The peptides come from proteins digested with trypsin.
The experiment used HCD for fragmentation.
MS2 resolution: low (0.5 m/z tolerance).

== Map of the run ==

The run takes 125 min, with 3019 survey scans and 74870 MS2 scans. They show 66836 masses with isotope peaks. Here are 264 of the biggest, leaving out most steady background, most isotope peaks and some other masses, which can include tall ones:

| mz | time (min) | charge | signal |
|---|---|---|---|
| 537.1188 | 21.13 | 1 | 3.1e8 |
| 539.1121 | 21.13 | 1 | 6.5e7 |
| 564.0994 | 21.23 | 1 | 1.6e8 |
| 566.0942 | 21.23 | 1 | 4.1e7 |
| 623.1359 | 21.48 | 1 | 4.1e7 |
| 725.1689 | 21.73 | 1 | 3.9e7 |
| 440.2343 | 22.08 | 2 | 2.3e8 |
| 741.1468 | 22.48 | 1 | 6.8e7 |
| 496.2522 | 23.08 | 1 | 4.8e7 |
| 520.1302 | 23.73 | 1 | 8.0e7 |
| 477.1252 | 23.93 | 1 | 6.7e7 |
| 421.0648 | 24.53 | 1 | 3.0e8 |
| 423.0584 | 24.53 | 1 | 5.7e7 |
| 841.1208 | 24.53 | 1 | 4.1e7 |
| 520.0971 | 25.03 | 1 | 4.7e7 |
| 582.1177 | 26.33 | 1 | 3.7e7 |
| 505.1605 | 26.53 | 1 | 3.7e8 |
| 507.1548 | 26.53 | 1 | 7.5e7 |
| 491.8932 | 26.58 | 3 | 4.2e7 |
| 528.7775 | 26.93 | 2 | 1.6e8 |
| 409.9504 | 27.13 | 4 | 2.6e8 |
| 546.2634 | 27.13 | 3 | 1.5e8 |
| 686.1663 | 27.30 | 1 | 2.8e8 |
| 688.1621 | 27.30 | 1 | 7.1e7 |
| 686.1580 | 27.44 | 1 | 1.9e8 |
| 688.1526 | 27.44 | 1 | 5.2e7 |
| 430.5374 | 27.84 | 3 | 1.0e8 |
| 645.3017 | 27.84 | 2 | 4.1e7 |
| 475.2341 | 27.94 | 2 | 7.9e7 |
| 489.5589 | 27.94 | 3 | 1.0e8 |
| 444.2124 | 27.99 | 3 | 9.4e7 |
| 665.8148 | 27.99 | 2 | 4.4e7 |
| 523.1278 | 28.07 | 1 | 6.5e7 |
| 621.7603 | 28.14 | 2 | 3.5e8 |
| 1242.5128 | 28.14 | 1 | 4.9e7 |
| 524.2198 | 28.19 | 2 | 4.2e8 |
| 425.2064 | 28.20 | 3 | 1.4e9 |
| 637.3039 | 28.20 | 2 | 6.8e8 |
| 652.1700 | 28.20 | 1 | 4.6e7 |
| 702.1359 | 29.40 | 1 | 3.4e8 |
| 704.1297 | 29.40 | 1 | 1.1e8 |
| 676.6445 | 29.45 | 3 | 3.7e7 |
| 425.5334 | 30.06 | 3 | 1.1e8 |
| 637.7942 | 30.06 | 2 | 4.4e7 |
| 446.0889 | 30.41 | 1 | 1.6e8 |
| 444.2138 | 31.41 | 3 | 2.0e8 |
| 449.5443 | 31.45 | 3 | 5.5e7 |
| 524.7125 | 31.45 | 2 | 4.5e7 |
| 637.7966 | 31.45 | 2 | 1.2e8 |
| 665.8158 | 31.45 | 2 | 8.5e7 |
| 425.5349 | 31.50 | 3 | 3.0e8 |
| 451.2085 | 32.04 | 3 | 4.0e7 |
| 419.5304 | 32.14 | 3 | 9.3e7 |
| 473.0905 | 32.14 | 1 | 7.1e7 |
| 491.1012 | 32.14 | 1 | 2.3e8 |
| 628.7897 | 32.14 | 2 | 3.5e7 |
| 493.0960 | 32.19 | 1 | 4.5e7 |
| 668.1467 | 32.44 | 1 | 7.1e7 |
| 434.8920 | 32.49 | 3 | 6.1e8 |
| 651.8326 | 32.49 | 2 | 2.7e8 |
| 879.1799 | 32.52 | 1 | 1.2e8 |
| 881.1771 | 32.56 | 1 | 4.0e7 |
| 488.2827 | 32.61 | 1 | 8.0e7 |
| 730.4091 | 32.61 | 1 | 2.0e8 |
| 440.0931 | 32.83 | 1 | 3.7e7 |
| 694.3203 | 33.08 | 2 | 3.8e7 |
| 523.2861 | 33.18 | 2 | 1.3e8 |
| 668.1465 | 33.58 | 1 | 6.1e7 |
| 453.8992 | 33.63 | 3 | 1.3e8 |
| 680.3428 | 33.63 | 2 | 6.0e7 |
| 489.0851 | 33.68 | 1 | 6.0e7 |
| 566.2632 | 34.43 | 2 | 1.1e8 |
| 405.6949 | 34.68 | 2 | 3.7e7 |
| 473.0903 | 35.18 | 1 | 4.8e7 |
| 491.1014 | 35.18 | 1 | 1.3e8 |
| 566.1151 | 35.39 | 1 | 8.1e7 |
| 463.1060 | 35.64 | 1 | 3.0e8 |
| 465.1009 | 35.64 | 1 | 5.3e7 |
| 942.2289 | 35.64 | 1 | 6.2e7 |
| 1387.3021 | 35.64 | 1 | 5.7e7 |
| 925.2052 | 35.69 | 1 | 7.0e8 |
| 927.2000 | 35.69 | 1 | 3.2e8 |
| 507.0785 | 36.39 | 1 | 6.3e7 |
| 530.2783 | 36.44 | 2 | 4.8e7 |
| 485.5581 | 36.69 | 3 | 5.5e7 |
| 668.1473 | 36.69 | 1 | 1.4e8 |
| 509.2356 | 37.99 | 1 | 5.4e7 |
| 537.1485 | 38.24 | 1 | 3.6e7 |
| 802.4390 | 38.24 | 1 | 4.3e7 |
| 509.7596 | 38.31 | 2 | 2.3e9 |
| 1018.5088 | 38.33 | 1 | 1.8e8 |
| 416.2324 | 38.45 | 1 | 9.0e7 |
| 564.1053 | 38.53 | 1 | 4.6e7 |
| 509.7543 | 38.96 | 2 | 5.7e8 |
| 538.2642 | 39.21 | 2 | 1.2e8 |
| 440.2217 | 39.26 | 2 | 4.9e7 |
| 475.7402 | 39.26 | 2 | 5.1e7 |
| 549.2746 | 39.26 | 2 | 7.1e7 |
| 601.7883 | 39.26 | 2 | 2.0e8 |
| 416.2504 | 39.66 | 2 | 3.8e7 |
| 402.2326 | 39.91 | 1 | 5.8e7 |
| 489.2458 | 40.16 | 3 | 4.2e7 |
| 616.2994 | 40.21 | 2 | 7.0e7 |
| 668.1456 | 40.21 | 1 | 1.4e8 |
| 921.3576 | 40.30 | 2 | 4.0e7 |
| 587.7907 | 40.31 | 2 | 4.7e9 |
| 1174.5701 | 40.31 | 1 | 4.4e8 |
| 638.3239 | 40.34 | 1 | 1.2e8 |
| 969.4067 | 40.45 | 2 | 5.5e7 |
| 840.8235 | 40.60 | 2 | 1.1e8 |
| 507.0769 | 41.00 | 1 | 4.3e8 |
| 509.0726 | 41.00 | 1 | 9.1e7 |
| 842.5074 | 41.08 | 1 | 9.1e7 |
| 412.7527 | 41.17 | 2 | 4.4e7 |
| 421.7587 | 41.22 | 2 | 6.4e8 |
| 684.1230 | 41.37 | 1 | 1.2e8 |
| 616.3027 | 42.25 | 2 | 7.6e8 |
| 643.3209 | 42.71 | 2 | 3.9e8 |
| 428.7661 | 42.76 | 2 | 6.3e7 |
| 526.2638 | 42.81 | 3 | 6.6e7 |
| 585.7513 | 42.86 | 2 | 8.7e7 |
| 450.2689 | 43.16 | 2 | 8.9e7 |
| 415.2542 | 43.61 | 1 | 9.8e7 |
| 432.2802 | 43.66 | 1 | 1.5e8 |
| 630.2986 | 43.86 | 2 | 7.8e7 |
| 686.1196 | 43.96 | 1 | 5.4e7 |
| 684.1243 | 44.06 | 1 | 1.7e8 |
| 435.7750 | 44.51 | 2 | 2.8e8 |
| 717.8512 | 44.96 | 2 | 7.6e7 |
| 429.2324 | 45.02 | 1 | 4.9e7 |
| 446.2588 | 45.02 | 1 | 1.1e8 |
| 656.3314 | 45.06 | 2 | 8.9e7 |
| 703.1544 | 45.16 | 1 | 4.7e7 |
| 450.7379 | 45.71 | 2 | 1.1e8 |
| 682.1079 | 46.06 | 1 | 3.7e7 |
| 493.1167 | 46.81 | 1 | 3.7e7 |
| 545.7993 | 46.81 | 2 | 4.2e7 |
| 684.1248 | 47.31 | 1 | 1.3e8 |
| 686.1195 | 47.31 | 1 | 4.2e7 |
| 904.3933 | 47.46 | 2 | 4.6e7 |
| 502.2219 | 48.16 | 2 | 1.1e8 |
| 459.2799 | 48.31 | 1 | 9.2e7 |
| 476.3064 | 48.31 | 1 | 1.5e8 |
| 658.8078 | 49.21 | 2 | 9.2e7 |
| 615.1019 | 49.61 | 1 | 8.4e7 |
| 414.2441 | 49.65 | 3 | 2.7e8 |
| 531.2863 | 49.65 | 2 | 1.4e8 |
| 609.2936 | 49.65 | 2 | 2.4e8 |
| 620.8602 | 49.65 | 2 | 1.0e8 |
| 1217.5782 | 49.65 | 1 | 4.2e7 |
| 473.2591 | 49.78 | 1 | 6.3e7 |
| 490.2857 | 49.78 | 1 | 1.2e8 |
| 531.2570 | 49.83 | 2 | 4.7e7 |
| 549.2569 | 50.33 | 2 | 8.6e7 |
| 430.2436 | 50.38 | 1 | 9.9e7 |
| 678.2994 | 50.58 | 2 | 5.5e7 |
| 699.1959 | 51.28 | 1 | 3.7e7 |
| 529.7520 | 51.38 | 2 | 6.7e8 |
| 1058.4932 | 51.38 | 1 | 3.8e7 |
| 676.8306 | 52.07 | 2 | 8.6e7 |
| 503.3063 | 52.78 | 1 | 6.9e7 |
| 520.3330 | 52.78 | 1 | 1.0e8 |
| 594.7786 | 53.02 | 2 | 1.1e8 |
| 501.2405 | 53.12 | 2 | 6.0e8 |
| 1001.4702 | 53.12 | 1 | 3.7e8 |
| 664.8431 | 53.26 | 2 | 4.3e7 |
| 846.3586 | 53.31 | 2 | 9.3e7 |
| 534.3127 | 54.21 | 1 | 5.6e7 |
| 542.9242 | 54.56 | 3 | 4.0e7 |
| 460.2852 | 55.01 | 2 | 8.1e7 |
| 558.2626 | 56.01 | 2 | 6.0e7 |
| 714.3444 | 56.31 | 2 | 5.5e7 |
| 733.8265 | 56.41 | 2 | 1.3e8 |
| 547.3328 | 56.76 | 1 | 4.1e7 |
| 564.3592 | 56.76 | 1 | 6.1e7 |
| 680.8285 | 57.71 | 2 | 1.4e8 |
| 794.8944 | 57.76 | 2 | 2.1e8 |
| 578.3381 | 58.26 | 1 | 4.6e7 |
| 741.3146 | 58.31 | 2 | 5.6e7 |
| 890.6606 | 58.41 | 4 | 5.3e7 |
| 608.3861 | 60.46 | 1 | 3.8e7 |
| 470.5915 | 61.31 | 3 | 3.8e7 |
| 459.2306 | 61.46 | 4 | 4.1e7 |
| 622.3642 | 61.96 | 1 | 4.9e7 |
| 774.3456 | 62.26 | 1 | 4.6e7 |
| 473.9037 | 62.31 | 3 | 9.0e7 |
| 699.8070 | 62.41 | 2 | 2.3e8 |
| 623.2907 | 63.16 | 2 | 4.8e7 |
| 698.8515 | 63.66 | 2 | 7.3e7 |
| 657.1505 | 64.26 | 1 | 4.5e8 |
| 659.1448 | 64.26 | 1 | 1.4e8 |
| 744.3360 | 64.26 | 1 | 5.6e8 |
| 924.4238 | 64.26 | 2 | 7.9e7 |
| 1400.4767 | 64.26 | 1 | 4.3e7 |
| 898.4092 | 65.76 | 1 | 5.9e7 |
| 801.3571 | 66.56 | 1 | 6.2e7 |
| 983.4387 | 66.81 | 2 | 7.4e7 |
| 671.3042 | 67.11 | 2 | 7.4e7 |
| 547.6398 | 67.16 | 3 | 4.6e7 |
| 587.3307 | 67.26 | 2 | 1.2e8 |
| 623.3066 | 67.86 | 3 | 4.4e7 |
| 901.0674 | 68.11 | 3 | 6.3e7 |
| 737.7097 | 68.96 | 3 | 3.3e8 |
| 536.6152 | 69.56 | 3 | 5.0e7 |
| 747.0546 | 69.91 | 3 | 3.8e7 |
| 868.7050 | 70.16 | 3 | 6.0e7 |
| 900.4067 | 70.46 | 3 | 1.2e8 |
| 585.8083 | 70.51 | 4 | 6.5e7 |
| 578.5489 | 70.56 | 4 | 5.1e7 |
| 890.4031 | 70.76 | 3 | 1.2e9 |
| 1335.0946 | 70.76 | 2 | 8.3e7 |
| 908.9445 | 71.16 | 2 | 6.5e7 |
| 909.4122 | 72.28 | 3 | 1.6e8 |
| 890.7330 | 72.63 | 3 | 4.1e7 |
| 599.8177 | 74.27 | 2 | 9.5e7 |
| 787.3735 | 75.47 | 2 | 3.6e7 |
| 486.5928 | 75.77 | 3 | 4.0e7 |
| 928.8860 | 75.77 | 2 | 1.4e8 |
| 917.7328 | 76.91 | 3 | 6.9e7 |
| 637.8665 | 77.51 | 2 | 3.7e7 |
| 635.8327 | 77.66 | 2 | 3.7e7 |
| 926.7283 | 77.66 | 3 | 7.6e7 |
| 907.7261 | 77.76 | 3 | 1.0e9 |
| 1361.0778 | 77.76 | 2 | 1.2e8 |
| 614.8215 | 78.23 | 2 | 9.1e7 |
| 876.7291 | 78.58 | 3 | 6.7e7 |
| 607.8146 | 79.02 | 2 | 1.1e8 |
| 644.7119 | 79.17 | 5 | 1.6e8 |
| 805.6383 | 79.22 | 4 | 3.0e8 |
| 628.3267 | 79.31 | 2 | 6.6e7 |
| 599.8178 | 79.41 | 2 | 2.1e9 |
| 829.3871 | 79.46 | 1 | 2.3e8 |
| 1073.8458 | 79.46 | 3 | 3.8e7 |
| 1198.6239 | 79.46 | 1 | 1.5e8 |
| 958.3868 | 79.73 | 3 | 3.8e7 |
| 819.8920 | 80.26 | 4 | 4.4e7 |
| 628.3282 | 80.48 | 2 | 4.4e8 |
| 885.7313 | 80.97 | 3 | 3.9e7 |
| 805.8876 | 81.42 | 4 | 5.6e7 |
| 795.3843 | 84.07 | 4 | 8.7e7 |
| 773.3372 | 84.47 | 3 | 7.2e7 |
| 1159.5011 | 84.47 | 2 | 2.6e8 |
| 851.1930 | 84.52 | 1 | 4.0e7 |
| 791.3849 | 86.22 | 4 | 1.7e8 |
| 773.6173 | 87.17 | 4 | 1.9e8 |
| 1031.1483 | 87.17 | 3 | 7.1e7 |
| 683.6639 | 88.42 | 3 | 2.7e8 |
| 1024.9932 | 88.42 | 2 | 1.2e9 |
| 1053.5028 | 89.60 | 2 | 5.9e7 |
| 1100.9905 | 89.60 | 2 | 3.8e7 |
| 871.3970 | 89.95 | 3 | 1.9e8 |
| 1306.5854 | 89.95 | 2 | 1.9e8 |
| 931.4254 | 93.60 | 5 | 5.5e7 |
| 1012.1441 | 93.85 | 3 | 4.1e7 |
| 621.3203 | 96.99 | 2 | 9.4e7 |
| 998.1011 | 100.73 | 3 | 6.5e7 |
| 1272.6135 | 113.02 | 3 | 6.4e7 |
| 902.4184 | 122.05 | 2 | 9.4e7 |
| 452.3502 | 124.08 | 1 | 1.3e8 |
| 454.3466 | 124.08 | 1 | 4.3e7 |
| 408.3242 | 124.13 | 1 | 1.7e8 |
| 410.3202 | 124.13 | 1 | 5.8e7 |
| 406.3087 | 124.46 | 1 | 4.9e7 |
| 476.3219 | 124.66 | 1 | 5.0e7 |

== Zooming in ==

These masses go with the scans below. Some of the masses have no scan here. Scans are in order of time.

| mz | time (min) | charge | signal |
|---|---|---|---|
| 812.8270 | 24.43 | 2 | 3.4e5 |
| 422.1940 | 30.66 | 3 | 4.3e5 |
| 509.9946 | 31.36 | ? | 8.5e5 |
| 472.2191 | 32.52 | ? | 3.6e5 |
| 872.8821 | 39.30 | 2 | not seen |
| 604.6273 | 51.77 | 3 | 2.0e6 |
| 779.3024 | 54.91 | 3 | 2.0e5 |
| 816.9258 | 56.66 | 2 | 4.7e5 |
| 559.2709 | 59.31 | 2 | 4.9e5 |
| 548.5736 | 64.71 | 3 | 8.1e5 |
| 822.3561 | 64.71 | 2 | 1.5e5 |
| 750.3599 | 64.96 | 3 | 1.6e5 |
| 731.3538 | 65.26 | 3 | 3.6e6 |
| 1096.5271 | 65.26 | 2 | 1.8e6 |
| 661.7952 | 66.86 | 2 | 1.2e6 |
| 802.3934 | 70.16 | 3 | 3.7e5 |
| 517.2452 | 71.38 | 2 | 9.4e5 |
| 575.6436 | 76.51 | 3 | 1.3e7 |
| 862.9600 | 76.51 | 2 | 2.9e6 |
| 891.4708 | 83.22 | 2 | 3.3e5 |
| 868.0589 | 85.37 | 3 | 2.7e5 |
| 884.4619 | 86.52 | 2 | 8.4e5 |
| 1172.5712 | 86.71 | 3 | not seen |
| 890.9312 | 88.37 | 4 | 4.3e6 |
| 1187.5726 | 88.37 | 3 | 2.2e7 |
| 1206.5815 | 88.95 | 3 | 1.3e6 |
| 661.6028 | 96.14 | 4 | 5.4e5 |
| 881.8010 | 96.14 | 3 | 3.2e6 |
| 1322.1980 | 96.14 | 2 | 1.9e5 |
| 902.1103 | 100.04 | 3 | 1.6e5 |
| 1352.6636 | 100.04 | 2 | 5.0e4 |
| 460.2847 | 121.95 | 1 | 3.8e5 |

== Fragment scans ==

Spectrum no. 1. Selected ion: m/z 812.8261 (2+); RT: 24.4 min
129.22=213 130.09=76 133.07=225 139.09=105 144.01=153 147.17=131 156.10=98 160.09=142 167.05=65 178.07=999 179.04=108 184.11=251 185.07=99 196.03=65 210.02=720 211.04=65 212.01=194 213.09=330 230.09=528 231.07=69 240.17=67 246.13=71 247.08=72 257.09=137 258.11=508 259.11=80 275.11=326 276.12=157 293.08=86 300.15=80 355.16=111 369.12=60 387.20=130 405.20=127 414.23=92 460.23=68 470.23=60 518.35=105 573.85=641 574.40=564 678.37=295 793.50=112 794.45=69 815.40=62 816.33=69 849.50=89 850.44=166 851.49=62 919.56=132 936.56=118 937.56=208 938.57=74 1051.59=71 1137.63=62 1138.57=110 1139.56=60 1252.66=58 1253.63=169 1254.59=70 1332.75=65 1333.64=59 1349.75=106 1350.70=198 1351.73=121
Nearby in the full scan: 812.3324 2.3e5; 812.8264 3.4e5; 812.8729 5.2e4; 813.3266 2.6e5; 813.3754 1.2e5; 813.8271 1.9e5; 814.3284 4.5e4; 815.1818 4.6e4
Peak identities: 129.22 = y1-H2O, 133.07 = a1, 147.17 = y1, 247.08 = a2, 257.09 = b2-H2O, 258.11 = b2-NH3, 275.11 = b2, 355.16 = b3-NH3, 387.20 = y3-H2O, 405.20 = y3, 470.23 = b4-NH3, 518.35 = y4, 574.40 = b5, 678.37 = y5, 815.40 = b8-NH3, 849.50 = y7, 936.56 = y8, 1137.63 = y10, 1252.66 = y11, 1349.75 = y12
Ranked matches:
#1 C[Carbamidomethyl]NPDSNSGNC[Carbamidomethyl]IEEK picked at isotope +1 - possible
#2 C[Carbamidomethyl]NPDSNSGN[Deamidated]C[Carbamidomethyl]IEEK - unlikely
A deamidated peptide is hard to tell from a heavier isotope of the unmodified one.

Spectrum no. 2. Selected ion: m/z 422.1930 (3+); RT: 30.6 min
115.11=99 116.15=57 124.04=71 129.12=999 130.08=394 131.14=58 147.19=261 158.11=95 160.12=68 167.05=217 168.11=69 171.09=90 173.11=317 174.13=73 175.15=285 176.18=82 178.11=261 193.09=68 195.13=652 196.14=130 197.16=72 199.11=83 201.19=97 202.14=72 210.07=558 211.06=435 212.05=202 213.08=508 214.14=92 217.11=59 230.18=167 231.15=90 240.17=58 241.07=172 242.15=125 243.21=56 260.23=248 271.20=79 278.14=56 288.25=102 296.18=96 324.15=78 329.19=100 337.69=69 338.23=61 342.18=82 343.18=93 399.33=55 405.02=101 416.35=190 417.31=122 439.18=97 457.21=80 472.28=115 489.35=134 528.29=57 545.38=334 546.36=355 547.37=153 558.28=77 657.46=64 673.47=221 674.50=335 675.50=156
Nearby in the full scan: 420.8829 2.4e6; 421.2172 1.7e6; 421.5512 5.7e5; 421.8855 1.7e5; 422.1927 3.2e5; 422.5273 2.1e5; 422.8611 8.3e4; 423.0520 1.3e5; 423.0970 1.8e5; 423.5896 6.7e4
Peak identities: none
Ranked matches: no reliable match

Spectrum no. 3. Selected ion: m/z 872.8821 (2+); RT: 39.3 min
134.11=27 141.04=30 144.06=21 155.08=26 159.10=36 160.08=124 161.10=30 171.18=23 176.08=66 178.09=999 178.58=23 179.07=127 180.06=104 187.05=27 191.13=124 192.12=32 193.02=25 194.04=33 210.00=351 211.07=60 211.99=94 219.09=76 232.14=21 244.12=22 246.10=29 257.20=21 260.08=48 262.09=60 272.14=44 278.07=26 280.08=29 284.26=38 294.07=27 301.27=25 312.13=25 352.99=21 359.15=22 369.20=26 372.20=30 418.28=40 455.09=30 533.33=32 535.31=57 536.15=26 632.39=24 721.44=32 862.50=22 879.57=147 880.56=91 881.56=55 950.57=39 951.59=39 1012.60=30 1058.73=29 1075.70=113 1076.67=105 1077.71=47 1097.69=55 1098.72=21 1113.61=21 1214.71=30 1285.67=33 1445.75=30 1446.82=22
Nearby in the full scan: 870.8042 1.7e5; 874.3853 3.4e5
Peak identities: 159.10 = imm W, 272.14 = a2, 418.28 = y3, 533.33 = y4, 632.39 = b5, 1012.60 = y8, 1113.61 = y9, 1214.71 = y10, 1285.67 = y11, 1445.75 = y12, 1446.82 = y12 13C
Ranked matches:
#1 LWC[Carbamidomethyl]ATTSNYDDDRK - probable

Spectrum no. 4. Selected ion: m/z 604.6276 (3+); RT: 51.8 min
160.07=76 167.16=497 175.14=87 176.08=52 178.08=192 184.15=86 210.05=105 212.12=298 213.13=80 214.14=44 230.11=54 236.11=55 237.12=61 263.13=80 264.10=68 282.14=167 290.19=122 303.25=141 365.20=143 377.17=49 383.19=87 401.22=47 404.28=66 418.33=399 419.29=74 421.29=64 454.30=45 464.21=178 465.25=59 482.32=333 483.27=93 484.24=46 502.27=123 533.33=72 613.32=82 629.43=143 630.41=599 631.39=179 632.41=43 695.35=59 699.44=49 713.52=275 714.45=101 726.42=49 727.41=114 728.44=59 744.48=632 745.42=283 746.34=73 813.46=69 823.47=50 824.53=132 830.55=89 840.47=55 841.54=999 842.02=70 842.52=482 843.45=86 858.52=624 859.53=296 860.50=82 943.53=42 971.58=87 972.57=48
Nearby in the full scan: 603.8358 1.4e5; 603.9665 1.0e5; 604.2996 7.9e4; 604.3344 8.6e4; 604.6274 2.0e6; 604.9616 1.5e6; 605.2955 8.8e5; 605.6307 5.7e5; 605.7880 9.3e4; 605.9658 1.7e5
Peak identities: 175.14 = y1, 303.25 = y3, 421.29 = b8^2, 629.43 = y7 or b6, 726.42 = b7-H2O, 744.48 = b7, 745.42 = b7 13C, 813.46 = a8, 823.47 = b8-H2O, 824.53 = b8-NH3, 841.54 = b8, 971.58 = y10, 972.57 = y10 13C
Ranked matches:
#1 QSGEARDPSRVPGDGGAR - unlikely
#2 HERC[Carbamidomethyl]EELLNQALSGR - unlikely
Different peptides fit this precursor.

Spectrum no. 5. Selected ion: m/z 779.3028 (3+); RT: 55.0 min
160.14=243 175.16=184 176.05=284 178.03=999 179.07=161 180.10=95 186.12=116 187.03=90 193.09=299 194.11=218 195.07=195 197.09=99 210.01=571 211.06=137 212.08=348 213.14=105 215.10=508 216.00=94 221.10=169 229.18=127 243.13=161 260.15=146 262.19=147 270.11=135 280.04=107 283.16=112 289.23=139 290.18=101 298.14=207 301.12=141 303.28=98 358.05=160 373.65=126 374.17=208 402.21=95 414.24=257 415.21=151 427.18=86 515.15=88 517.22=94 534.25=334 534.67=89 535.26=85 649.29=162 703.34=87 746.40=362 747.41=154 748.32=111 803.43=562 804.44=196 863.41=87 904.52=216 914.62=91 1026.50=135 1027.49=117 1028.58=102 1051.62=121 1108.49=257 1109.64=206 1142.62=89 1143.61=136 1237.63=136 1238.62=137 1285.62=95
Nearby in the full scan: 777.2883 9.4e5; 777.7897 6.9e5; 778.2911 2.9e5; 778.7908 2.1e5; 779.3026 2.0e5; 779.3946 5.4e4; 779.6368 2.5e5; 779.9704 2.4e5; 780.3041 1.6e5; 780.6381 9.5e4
Peak identities: 175.16 = y1, 215.10 = a2, 243.13 = b2, 303.28 = y2, 358.05 = b3, 373.65 = y6^2, 374.17 = y3, 517.22 = y4-NH3, 534.25 = y4, 649.29 = y5, 703.34 = b6, 746.40 = y6, 747.41 = y6 13C, 803.43 = y7, 804.44 = y7 13C, 904.52 = y8, 1051.62 = y9, 1108.49 = y10, 1109.64 = y10 13C, 1237.63 = y11
Ranked matches:
#1 C[Pyro-carbamidomethyl]VDGQC[Carbamidomethyl]VC[Carbamidomethyl]HEGFTGPDC[Carbamidomethyl]AQR - likely

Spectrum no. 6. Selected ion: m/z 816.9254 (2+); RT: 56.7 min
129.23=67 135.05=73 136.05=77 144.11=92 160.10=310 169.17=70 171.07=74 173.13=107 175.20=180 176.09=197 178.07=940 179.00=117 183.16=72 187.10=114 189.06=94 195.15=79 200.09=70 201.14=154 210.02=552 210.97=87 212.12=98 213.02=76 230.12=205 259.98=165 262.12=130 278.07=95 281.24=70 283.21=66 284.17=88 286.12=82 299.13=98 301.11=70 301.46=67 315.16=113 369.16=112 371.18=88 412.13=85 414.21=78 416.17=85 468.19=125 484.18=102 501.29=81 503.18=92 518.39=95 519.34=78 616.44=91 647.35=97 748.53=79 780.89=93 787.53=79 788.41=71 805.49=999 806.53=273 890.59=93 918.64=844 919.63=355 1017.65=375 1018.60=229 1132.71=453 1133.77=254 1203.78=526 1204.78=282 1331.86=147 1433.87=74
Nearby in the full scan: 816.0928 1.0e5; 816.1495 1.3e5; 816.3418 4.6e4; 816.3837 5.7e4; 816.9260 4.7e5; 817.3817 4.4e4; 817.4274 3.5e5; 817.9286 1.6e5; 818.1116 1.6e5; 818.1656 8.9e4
Peak identities: 173.13 = a2, 175.20 = y1, 183.16 = b2-H2O, 201.14 = b2, 284.17 = b3-H2O, 501.29 = b5, 518.39 = y4, 616.44 = b6, 647.35 = y5, 748.53 = y6, 787.53 = y7-H2O, 805.49 = y7, 806.53 = y7 13C, 918.64 = y8, 919.63 = y8 13C, 1017.65 = y9, 1018.60 = y9 13C, 1132.71 = y10, 1133.77 = y10 13C, 1203.78 = y11, 1204.78 = y11 13C, 1331.86 = y12
Ranked matches:
#1 ISTQADVIGTETLER - confident

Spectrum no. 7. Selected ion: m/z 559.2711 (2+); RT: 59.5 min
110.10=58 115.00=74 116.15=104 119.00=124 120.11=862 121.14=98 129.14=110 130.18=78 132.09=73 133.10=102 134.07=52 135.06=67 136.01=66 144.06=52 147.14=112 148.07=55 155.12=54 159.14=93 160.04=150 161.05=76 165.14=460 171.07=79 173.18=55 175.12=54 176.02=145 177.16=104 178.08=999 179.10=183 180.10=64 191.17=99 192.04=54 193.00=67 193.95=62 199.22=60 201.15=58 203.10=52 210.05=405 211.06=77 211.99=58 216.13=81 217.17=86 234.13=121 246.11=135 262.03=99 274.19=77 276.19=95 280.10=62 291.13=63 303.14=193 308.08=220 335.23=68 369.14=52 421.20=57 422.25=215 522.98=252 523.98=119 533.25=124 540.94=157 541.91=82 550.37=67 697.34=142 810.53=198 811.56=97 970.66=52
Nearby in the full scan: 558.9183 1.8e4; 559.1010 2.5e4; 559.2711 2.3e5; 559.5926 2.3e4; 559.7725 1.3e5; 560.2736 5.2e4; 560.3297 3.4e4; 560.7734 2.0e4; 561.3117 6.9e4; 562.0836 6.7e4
Peak identities: 129.14 = y1-H2O, 147.14 = y1, 216.13 = y2-H2O, 217.17 = y2-NH3, 234.13 = y2, 280.10 = a2, 291.13 = b2-NH3, 308.08 = b2, 335.23 = y3, 421.20 = b3, 422.25 = y4, 533.25 = y5-NH3, 697.34 = y6, 810.53 = y7, 811.56 = y7 13C
Ranked matches:
#1 FC[Carbamidomethyl]LFQSTSK - confident

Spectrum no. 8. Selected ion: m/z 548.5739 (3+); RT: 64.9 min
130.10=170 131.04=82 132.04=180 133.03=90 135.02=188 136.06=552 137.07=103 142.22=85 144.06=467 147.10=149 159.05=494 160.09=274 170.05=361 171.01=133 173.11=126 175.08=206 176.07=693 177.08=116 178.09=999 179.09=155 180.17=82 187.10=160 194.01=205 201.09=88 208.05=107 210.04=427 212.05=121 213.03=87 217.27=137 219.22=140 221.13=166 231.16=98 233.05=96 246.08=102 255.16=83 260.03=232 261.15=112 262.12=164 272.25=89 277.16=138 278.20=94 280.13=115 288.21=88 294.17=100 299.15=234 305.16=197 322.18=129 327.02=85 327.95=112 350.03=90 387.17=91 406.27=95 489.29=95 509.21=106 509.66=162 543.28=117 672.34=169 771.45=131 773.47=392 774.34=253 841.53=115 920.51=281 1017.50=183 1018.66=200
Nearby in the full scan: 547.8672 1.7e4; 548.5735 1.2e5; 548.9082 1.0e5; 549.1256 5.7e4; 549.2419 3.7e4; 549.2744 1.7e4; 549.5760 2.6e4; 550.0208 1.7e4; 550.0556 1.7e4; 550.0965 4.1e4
Peak identities: 136.06 = imm Y, 159.05 = imm W, 175.08 = y1, 246.08 = y2, 322.18 = a2, 350.03 = b2, 387.17 = y6^2, 406.27 = y3, 509.66 = y8^2, 543.28 = y4, 672.34 = y5, 773.47 = y6, 774.34 = y6 13C, 920.51 = y7, 1017.50 = y8
Ranked matches:
#1 WYYNPFTEHC[Carbamidomethyl]AR - confident

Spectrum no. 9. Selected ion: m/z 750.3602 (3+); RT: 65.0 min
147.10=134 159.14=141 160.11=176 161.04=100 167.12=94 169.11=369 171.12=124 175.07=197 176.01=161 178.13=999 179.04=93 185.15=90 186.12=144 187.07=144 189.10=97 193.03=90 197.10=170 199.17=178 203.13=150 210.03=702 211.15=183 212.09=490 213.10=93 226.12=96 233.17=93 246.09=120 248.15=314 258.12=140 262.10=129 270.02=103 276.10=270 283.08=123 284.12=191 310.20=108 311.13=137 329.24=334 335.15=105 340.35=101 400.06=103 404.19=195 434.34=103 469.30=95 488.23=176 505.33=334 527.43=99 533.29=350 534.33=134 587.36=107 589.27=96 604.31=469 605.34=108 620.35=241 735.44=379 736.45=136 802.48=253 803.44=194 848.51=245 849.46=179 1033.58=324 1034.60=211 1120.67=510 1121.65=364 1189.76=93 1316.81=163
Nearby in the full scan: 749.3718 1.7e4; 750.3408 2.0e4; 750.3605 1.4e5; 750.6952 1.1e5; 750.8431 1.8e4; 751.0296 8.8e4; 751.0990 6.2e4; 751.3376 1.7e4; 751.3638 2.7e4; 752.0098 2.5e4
Peak identities: 167.12 = y3^2, 175.07 = y1, 246.09 = y2, 248.15 = a2, 276.10 = b2, 404.19 = b3, 434.34 = y4, 505.33 = y5, 533.29 = b4, 534.33 = b4 13C, 587.36 = b5-NH3, 604.31 = b5, 605.34 = b5 13C, 620.35 = y6, 735.44 = y7, 736.45 = y7 13C, 802.48 = b7-H2O, 848.51 = y8, 1033.58 = y10, 1034.60 = y10 13C, 1120.67 = y11, 1121.65 = y11 13C, 1316.81 = y13
Ranked matches:
#1 [Carbamidomethyl]-AFQEASELPVSGQLDDATSAR - likely

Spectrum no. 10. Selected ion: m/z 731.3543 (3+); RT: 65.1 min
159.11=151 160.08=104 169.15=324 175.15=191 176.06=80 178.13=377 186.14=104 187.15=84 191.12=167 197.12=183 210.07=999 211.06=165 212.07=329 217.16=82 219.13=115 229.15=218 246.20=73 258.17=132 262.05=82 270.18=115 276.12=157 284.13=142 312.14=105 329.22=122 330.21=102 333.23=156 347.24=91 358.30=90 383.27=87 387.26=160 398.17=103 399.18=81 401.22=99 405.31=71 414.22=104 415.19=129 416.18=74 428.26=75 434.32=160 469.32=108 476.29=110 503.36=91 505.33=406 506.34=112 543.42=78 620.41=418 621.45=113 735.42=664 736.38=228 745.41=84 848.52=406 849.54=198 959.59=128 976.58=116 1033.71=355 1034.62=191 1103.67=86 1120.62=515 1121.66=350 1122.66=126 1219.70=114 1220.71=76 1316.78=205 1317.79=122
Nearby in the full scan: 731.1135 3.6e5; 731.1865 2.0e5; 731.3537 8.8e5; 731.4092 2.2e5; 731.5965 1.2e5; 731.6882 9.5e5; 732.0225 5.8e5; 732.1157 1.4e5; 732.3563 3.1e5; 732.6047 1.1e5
Peak identities: 175.15 = y1, 191.12 = a2, 219.13 = b2, 246.20 = y2, 329.22 = b3-H2O, 333.23 = y3, 347.24 = b3, 434.32 = y4, 476.29 = b4, 505.33 = y5, 506.34 = y5 13C, 620.41 = y6, 621.45 = y6 13C, 735.42 = y7, 736.38 = y7 13C, 745.41 = b7-H2O, 848.52 = y8, 849.54 = y8 13C, 976.58 = y9, 1033.71 = y10, 1034.62 = y10 13C, 1120.62 = y11, 1121.66 = y11 13C, 1219.70 = y12, 1220.71 = y12 13C, 1316.78 = y13, 1317.79 = y13 13C
Ranked matches:
#1 AFQEASELPVSGQLDDATSAR - confident

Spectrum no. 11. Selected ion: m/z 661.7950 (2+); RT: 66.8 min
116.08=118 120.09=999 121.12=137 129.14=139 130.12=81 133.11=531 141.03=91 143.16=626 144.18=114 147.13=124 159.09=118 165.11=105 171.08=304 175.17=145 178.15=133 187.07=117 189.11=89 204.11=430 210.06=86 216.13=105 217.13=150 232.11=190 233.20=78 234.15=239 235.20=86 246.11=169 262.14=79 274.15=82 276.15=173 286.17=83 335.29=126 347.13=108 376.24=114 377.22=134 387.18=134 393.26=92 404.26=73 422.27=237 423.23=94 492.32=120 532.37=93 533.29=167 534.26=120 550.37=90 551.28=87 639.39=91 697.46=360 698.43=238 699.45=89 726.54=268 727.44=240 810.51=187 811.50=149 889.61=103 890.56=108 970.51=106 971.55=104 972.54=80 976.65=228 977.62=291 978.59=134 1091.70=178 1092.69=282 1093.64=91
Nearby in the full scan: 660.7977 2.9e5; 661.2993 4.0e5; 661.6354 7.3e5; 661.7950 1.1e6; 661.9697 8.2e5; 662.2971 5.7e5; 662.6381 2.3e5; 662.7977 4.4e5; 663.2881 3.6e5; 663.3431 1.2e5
Peak identities: 120.09 = imm F, 133.11 = a1, 175.17 = y1, 204.11 = a2, 232.11 = b2, 246.11 = y2, 347.13 = b3, 376.24 = y3-NH3, 393.26 = y3, 492.32 = y4, 639.39 = y5, 726.54 = y6, 889.61 = y7, 976.65 = y8, 1091.70 = y9
Ranked matches:
#1 C[Carbamidomethyl]ADSYSFVFAR - confident

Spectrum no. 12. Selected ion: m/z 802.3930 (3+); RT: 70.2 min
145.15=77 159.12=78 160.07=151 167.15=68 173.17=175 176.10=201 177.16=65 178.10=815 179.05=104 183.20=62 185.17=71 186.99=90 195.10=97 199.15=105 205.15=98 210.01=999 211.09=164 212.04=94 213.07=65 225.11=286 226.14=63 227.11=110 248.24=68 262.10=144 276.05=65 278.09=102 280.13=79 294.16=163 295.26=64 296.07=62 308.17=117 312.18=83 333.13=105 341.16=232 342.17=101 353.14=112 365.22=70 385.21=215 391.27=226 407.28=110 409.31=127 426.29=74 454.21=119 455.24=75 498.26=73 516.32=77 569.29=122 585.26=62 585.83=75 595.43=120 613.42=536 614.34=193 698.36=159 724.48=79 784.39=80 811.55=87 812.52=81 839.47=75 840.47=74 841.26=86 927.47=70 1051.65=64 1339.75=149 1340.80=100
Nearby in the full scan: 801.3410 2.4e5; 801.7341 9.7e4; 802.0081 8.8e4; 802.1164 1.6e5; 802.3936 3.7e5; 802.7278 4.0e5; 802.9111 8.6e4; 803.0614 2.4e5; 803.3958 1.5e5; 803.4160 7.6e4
Peak identities: 205.15 = y2, 225.11 = b2, 385.21 = b3, 498.26 = b4, 516.32 = y5, 569.29 = b5, 585.26 = b10^2, 595.43 = y6-H2O, 613.42 = y6, 614.34 = y6 13C, 698.36 = b6, 811.55 = b7, 1339.75 = b12, 1340.80 = b12 13C
Ranked matches:
#1 SHC[Carbamidomethyl]IAEIDKDAVPENLPPLTAD - confident

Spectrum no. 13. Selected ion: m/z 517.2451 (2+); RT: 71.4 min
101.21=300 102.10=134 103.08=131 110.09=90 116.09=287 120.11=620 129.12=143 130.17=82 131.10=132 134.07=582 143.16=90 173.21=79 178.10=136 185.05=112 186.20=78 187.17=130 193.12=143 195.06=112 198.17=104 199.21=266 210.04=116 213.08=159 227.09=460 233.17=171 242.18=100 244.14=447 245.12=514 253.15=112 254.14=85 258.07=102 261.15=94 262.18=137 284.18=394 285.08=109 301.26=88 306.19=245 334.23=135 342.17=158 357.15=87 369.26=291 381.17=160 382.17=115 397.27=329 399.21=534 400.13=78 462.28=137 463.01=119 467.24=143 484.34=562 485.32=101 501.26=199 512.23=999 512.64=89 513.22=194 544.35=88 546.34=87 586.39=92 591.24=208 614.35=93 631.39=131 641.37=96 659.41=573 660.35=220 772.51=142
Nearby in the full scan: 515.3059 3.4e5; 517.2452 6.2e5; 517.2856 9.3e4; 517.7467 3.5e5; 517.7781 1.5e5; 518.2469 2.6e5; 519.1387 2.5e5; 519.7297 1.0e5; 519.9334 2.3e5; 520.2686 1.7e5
Peak identities: 116.09 = y1-H2O, 120.11 = imm F, 134.07 = y1, 185.05 = a2, 195.06 = b2-H2O, 213.08 = b2, 244.14 = y2-H2O, 245.12 = y2-NH3, 262.18 = y2, 342.17 = b3, 381.17 = b4-H2O, 399.21 = b4, 400.13 = b4 13C, 512.23 = b5, 641.37 = b6-H2O, 659.41 = b6, 660.35 = b6 13C, 772.51 = b7
Ranked matches:
#1 DPEGLFLQD - confident

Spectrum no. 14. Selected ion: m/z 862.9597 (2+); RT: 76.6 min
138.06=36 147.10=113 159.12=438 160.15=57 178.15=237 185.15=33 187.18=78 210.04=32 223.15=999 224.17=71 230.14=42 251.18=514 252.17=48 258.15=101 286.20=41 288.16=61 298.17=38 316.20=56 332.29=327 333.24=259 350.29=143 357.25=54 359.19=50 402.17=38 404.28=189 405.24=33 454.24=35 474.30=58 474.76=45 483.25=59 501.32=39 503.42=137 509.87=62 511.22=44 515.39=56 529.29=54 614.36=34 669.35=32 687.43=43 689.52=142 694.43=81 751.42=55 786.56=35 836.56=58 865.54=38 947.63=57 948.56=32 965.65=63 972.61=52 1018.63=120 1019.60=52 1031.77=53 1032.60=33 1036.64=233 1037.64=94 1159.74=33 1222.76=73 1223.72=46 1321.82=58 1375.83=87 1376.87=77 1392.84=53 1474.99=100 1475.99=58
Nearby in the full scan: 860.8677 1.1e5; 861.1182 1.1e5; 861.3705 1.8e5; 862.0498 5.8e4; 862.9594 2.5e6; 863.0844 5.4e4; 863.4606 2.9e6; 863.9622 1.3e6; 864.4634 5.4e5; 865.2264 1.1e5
Peak identities: 147.10 = y1, 159.12 = imm W, 223.15 = a2, 251.18 = b2, 316.20 = y2-NH3, 332.29 = b3-H2O, 333.24 = y2, 350.29 = b3, 404.28 = y3, 405.24 = y3 13C, 503.42 = y4, 689.52 = y5, 694.43 = b6, 751.42 = b7, 836.56 = a8, 947.63 = b9-H2O, 965.65 = b9, 1018.63 = b10-H2O, 1031.77 = y9, 1032.60 = y9 13C, 1036.64 = b10, 1037.64 = b10 13C, 1159.74 = y10, 1222.76 = b11, 1223.72 = b11 13C, 1321.82 = b12, 1375.83 = y12, 1376.87 = y12 13C, 1392.84 = b13, 1474.99 = y13, 1475.99 = y13 13C
Ranked matches:
#1 HIVSEQGITAWVAWK - confident

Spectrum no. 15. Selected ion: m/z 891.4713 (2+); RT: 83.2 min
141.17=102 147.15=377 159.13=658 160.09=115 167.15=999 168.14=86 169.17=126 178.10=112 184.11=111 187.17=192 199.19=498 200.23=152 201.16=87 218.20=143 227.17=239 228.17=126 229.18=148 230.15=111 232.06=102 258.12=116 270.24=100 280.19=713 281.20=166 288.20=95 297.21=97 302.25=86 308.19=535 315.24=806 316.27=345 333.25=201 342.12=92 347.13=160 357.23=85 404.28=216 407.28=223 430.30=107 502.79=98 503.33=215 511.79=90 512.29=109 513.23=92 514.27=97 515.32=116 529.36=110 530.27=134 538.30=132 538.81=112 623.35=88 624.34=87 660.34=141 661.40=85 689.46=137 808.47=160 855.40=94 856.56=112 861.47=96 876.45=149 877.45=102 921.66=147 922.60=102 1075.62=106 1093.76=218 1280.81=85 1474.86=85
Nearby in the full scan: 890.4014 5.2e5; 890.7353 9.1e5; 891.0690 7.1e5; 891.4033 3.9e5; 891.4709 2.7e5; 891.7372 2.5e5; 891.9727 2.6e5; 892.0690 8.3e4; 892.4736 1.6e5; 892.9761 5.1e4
Peak identities: 147.15 = y1, 159.13 = imm W, 167.15 = a1, 280.19 = a2, 308.19 = b2, 315.24 = y2-H2O, 333.25 = y2, 404.28 = y3, 407.28 = b3, 503.33 = y4, 511.79 = b9^2, 623.35 = b5, 689.46 = y5, 808.47 = b7, 861.47 = y7, 921.66 = b8, 922.60 = b8 13C, 1075.62 = b10-H2O, 1093.76 = b10, 1474.86 = y13
Ranked matches:
#1 H[Carbamidomethyl]IVSEQGITAWVAWK - possible
#2 [Carbamidomethyl]-HIVSEQGITAWVAWK - unlikely
The site of the modification is ambiguous.

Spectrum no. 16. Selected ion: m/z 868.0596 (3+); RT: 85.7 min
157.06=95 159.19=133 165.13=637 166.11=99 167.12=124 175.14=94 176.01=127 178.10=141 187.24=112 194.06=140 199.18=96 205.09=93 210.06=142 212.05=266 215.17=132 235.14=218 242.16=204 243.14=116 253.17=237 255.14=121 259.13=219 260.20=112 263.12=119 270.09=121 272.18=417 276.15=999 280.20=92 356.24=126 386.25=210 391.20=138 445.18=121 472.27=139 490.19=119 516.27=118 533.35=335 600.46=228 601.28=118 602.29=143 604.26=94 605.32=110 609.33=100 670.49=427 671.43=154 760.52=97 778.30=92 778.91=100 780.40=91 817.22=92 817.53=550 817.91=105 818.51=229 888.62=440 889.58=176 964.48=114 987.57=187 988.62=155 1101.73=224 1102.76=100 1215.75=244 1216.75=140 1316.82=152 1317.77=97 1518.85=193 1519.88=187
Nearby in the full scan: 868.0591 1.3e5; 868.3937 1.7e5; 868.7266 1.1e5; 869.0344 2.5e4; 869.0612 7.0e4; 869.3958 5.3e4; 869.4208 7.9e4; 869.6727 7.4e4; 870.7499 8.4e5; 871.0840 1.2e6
Peak identities: 175.14 = y1, 272.18 = y2, 276.15 = b2, 386.25 = y3, 533.35 = y4, 670.49 = y5, 671.43 = y5 13C, 817.53 = y6, 888.62 = y7, 889.58 = y7 13C, 987.57 = y8, 1101.73 = y9, 1102.76 = y9 13C, 1215.75 = y10, 1216.75 = y10 13C, 1316.82 = y11, 1317.77 = y11 13C, 1518.85 = y13, 1519.88 = y13 13C
Ranked matches:
#1 FQVDFQMGMSDTNNVAFHFNPR - confident

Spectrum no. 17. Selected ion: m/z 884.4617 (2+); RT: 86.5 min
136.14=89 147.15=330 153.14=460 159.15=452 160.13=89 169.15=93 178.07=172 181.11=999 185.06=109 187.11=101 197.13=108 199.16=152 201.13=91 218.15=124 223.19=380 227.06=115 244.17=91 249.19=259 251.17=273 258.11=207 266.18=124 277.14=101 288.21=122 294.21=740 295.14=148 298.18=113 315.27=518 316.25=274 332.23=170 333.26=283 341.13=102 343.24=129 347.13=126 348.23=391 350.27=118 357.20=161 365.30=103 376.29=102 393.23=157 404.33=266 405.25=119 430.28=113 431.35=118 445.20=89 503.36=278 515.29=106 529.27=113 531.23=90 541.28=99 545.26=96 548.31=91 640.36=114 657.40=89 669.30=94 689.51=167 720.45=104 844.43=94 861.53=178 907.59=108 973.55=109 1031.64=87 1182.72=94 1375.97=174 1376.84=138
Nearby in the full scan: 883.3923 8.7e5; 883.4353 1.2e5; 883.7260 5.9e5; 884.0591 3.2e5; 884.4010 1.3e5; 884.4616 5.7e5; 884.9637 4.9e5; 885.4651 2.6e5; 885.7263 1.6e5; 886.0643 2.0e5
Relative to scan 14, this peptide measures about 43.00 Da heavier. Recurring here: scan 14's y1, y2, y3, y4, y5 and y9. Shifted by that mass: that scan's b2 to 294.21, b3 to 393.23.
Peak identities: 147.15 = y1, 153.14 = a1, 159.15 = imm W, 181.11 = b1, 266.18 = a2, 294.21 = b2, 315.27 = y2-H2O, 333.26 = y2, 365.30 = a3, 393.23 = b3, 404.33 = y3, 431.35 = y7^2, 503.36 = y4, 689.51 = y5, 720.45 = b6-NH3, 861.53 = y7, 907.59 = b8, 1031.64 = y9
Ranked matches:
#1 [Carbamyl]-HIVSEQGITAWVAWK - probable

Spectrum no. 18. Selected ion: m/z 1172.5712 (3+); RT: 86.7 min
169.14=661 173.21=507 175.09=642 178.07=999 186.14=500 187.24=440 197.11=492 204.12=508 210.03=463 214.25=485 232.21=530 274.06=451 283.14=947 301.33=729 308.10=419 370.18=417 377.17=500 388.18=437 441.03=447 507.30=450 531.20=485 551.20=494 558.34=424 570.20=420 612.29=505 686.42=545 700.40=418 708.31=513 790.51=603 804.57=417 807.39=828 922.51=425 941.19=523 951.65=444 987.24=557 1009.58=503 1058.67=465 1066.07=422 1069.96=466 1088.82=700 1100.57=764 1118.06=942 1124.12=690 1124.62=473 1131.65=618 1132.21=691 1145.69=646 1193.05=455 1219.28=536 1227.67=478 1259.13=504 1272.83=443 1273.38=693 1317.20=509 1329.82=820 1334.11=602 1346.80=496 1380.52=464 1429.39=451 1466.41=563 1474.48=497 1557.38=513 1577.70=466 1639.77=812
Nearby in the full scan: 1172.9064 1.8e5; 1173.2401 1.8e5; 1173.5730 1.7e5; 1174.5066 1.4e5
Peak identities: none
Ranked matches: unknown

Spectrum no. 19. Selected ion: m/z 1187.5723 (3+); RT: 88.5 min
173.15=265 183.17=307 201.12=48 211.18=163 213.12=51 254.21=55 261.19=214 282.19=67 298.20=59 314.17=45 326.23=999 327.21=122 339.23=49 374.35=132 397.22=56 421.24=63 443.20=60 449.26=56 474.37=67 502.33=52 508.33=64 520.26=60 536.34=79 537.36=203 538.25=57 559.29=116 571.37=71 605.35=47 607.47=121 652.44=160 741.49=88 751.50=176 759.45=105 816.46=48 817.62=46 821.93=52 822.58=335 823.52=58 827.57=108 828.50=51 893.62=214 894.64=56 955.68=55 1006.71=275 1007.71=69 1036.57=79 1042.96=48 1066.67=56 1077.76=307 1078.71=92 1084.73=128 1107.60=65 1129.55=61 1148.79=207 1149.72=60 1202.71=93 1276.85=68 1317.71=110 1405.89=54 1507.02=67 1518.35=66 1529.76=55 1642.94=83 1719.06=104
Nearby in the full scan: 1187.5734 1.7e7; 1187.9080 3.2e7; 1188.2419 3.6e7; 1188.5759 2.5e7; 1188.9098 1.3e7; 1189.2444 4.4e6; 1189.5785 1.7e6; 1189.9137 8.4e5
Peak identities: 173.15 = a2, 183.17 = b2-H2O, 201.12 = b2, 261.19 = y2, 298.20 = b3, 374.35 = y3, 508.33 = b5-H2O, 537.36 = y4, 538.25 = y4 13C, 652.44 = y5, 751.50 = y6, 822.58 = y7, 823.52 = y7 13C, 893.62 = y8, 894.64 = y8 13C, 1006.71 = y9, 1007.71 = y9 13C, 1077.76 = y10, 1148.79 = y11, 1149.72 = y11 13C, 1276.85 = y12, 1405.89 = y13, 1507.02 = y14, 1518.35 = y28^2, 1719.06 = y16
Ranked matches:
#1 SIPLDPIAGYKEPAC[Carbamidomethyl]DDPDTEQAALAAVDYINK - confident

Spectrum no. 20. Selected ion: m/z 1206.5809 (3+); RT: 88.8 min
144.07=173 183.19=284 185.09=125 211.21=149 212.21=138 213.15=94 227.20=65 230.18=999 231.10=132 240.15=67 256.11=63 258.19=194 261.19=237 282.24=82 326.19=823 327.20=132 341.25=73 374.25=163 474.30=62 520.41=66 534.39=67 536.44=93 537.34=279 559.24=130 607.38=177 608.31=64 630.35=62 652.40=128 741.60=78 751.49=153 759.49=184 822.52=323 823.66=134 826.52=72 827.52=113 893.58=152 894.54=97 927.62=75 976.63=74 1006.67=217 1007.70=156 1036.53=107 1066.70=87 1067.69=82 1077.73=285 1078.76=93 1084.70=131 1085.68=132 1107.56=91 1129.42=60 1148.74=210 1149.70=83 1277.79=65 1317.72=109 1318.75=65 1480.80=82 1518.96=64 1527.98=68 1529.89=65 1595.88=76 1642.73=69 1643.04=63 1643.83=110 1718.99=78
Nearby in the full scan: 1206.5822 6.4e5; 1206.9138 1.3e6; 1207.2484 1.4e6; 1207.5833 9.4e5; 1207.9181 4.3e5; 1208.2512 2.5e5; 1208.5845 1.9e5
Peak identities: 230.18 = a2, 240.15 = b2-H2O, 258.19 = b2, 261.19 = y2, 374.25 = y3, 520.41 = y4-NH3, 537.34 = y4, 652.40 = y5, 751.49 = y6, 822.52 = y7, 823.66 = y7 13C, 893.58 = y8, 894.54 = y8 13C, 1006.67 = y9, 1007.70 = y9 13C, 1066.70 = b10-H2O, 1077.73 = y10, 1078.76 = y10 13C, 1084.70 = b10, 1148.74 = y11, 1149.70 = y11 13C, 1718.99 = y16
Ranked matches:
#1 [Carbamidomethyl]-SIPLDPIAGYKEPAC[Carbamidomethyl]DDPDTEQAALAAVDYINK - unlikely

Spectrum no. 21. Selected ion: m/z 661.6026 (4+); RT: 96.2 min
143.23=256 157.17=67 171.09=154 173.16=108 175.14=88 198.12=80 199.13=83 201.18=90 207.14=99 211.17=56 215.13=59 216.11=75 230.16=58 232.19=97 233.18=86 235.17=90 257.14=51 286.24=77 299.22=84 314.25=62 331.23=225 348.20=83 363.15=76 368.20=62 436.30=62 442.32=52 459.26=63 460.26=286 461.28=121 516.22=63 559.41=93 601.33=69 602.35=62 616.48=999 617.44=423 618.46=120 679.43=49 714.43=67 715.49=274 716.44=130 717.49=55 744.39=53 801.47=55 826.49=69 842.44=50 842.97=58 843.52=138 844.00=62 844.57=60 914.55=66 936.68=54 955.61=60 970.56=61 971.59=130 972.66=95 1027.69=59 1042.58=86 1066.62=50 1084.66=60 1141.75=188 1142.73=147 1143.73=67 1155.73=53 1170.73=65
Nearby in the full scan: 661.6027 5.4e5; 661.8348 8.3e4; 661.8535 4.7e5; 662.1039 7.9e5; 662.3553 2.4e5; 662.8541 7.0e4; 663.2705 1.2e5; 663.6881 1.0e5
Peak identities: 143.23 = a2, 157.17 = y1-H2O, 171.09 = b2, 175.14 = y1, 215.13 = y2-NH3, 232.19 = y2, 299.22 = b3, 314.25 = y3-NH3, 331.23 = y3, 368.20 = b4-H2O, 442.32 = y4-H2O, 460.26 = y4, 461.28 = y4 13C, 516.22 = b5-NH3, 559.41 = y5, 616.48 = y6, 617.44 = y6 13C, 715.49 = y7, 716.44 = y7 13C, 826.49 = y8-NH3, 842.97 = y15^2, 843.52 = y8, 971.59 = y9, 972.66 = y9 13C, 1066.62 = y10-H2O, 1084.66 = y10, 1141.75 = y11, 1142.73 = y11 13C
Ranked matches:
#1 GIQSFLLSIYNEHGIQQVGVEVGR - confident

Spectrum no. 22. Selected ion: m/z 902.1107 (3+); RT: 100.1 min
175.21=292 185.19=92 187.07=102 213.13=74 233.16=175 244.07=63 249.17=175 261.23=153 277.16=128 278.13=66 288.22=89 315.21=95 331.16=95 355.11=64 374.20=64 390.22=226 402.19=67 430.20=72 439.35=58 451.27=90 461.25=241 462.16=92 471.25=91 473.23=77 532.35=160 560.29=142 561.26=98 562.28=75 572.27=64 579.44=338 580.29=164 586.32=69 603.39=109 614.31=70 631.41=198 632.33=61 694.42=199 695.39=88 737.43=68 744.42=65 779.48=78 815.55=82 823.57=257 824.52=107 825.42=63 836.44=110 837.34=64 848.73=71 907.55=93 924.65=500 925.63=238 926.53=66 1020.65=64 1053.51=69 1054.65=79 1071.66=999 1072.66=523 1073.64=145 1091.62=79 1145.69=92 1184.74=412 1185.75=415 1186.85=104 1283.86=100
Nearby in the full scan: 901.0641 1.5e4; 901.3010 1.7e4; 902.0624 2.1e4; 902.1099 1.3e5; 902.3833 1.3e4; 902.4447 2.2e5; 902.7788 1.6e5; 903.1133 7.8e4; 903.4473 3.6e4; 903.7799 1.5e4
Peak identities: 175.21 = y1, 249.17 = a2, 277.16 = b2, 288.22 = y2, 374.20 = b3, 451.27 = y3, 579.44 = y4, 580.29 = y4 13C, 694.42 = y5, 695.39 = y5 13C, 737.43 = b6, 823.57 = y6, 824.52 = y6 13C, 836.44 = b7, 837.34 = b7 13C, 907.55 = b8, 924.65 = y7, 925.63 = y7 13C, 1020.65 = b9, 1053.51 = y8-H2O, 1071.66 = y8, 1072.66 = y8 13C, 1091.62 = b10, 1184.74 = y9, 1283.86 = y10
Ranked matches:
#1 FEPYEAVALASGGEVIFTEDQYIR - confident

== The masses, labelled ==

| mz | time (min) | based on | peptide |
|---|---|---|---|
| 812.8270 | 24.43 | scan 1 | C[Carbamidomethyl]NPDSNSGNC[Carbamidomethyl]IEEK picked at isotope +1 (uncertain) |
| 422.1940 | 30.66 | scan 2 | no label |
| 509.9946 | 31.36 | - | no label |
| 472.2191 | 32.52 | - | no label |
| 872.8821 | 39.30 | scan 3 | LWC[Carbamidomethyl]ATTSNYDDDRK |
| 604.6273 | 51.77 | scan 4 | QSGEARDPSRVPGDGGAR (only a guess) |
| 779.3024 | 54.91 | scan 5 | C[Pyro-carbamidomethyl]VDGQC[Carbamidomethyl]VC[Carbamidomethyl]HEGFTGPDC[Carbamidomethyl]AQR (uncertain) |
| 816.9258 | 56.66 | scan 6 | ISTQADVIGTETLER |
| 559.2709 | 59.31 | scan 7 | FC[Carbamidomethyl]LFQSTSK |
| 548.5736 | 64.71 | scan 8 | WYYNPFTEHC[Carbamidomethyl]AR |
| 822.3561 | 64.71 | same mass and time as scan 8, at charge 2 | WYYNPFTEHC[Carbamidomethyl]AR |
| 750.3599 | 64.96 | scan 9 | [Carbamidomethyl]-AFQEASELPVSGQLDDATSAR (uncertain) |
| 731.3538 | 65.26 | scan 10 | AFQEASELPVSGQLDDATSAR |
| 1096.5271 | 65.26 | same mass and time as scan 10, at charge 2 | AFQEASELPVSGQLDDATSAR |
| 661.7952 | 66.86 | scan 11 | C[Carbamidomethyl]ADSYSFVFAR |
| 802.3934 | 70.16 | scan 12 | SHC[Carbamidomethyl]IAEIDKDAVPENLPPLTAD |
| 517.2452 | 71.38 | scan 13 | DPEGLFLQD |
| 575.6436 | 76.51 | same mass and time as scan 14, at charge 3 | HIVSEQGITAWVAWK |
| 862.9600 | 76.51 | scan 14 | HIVSEQGITAWVAWK |
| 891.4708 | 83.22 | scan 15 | H[Carbamidomethyl]IVSEQGITAWVAWK (only a guess) |
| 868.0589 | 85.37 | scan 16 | FQVDFQMGMSDTNNVAFHFNPR |
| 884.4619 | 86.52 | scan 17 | [Carbamyl]-HIVSEQGITAWVAWK |
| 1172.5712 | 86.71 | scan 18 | no label |
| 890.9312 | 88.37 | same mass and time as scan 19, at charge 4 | SIPLDPIAGYKEPAC[Carbamidomethyl]DDPDTEQAALAAVDYINK |
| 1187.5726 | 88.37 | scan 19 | SIPLDPIAGYKEPAC[Carbamidomethyl]DDPDTEQAALAAVDYINK |
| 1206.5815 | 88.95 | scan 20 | [Carbamidomethyl]-SIPLDPIAGYKEPAC[Carbamidomethyl]DDPDTEQAALAAVDYINK (only a guess) |
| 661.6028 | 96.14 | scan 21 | GIQSFLLSIYNEHGIQQVGVEVGR |
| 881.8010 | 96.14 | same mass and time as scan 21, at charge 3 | GIQSFLLSIYNEHGIQQVGVEVGR |
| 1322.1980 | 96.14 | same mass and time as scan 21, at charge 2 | GIQSFLLSIYNEHGIQQVGVEVGR |
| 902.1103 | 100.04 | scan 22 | FEPYEAVALASGGEVIFTEDQYIR |
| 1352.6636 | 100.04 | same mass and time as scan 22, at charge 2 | FEPYEAVALASGGEVIFTEDQYIR |
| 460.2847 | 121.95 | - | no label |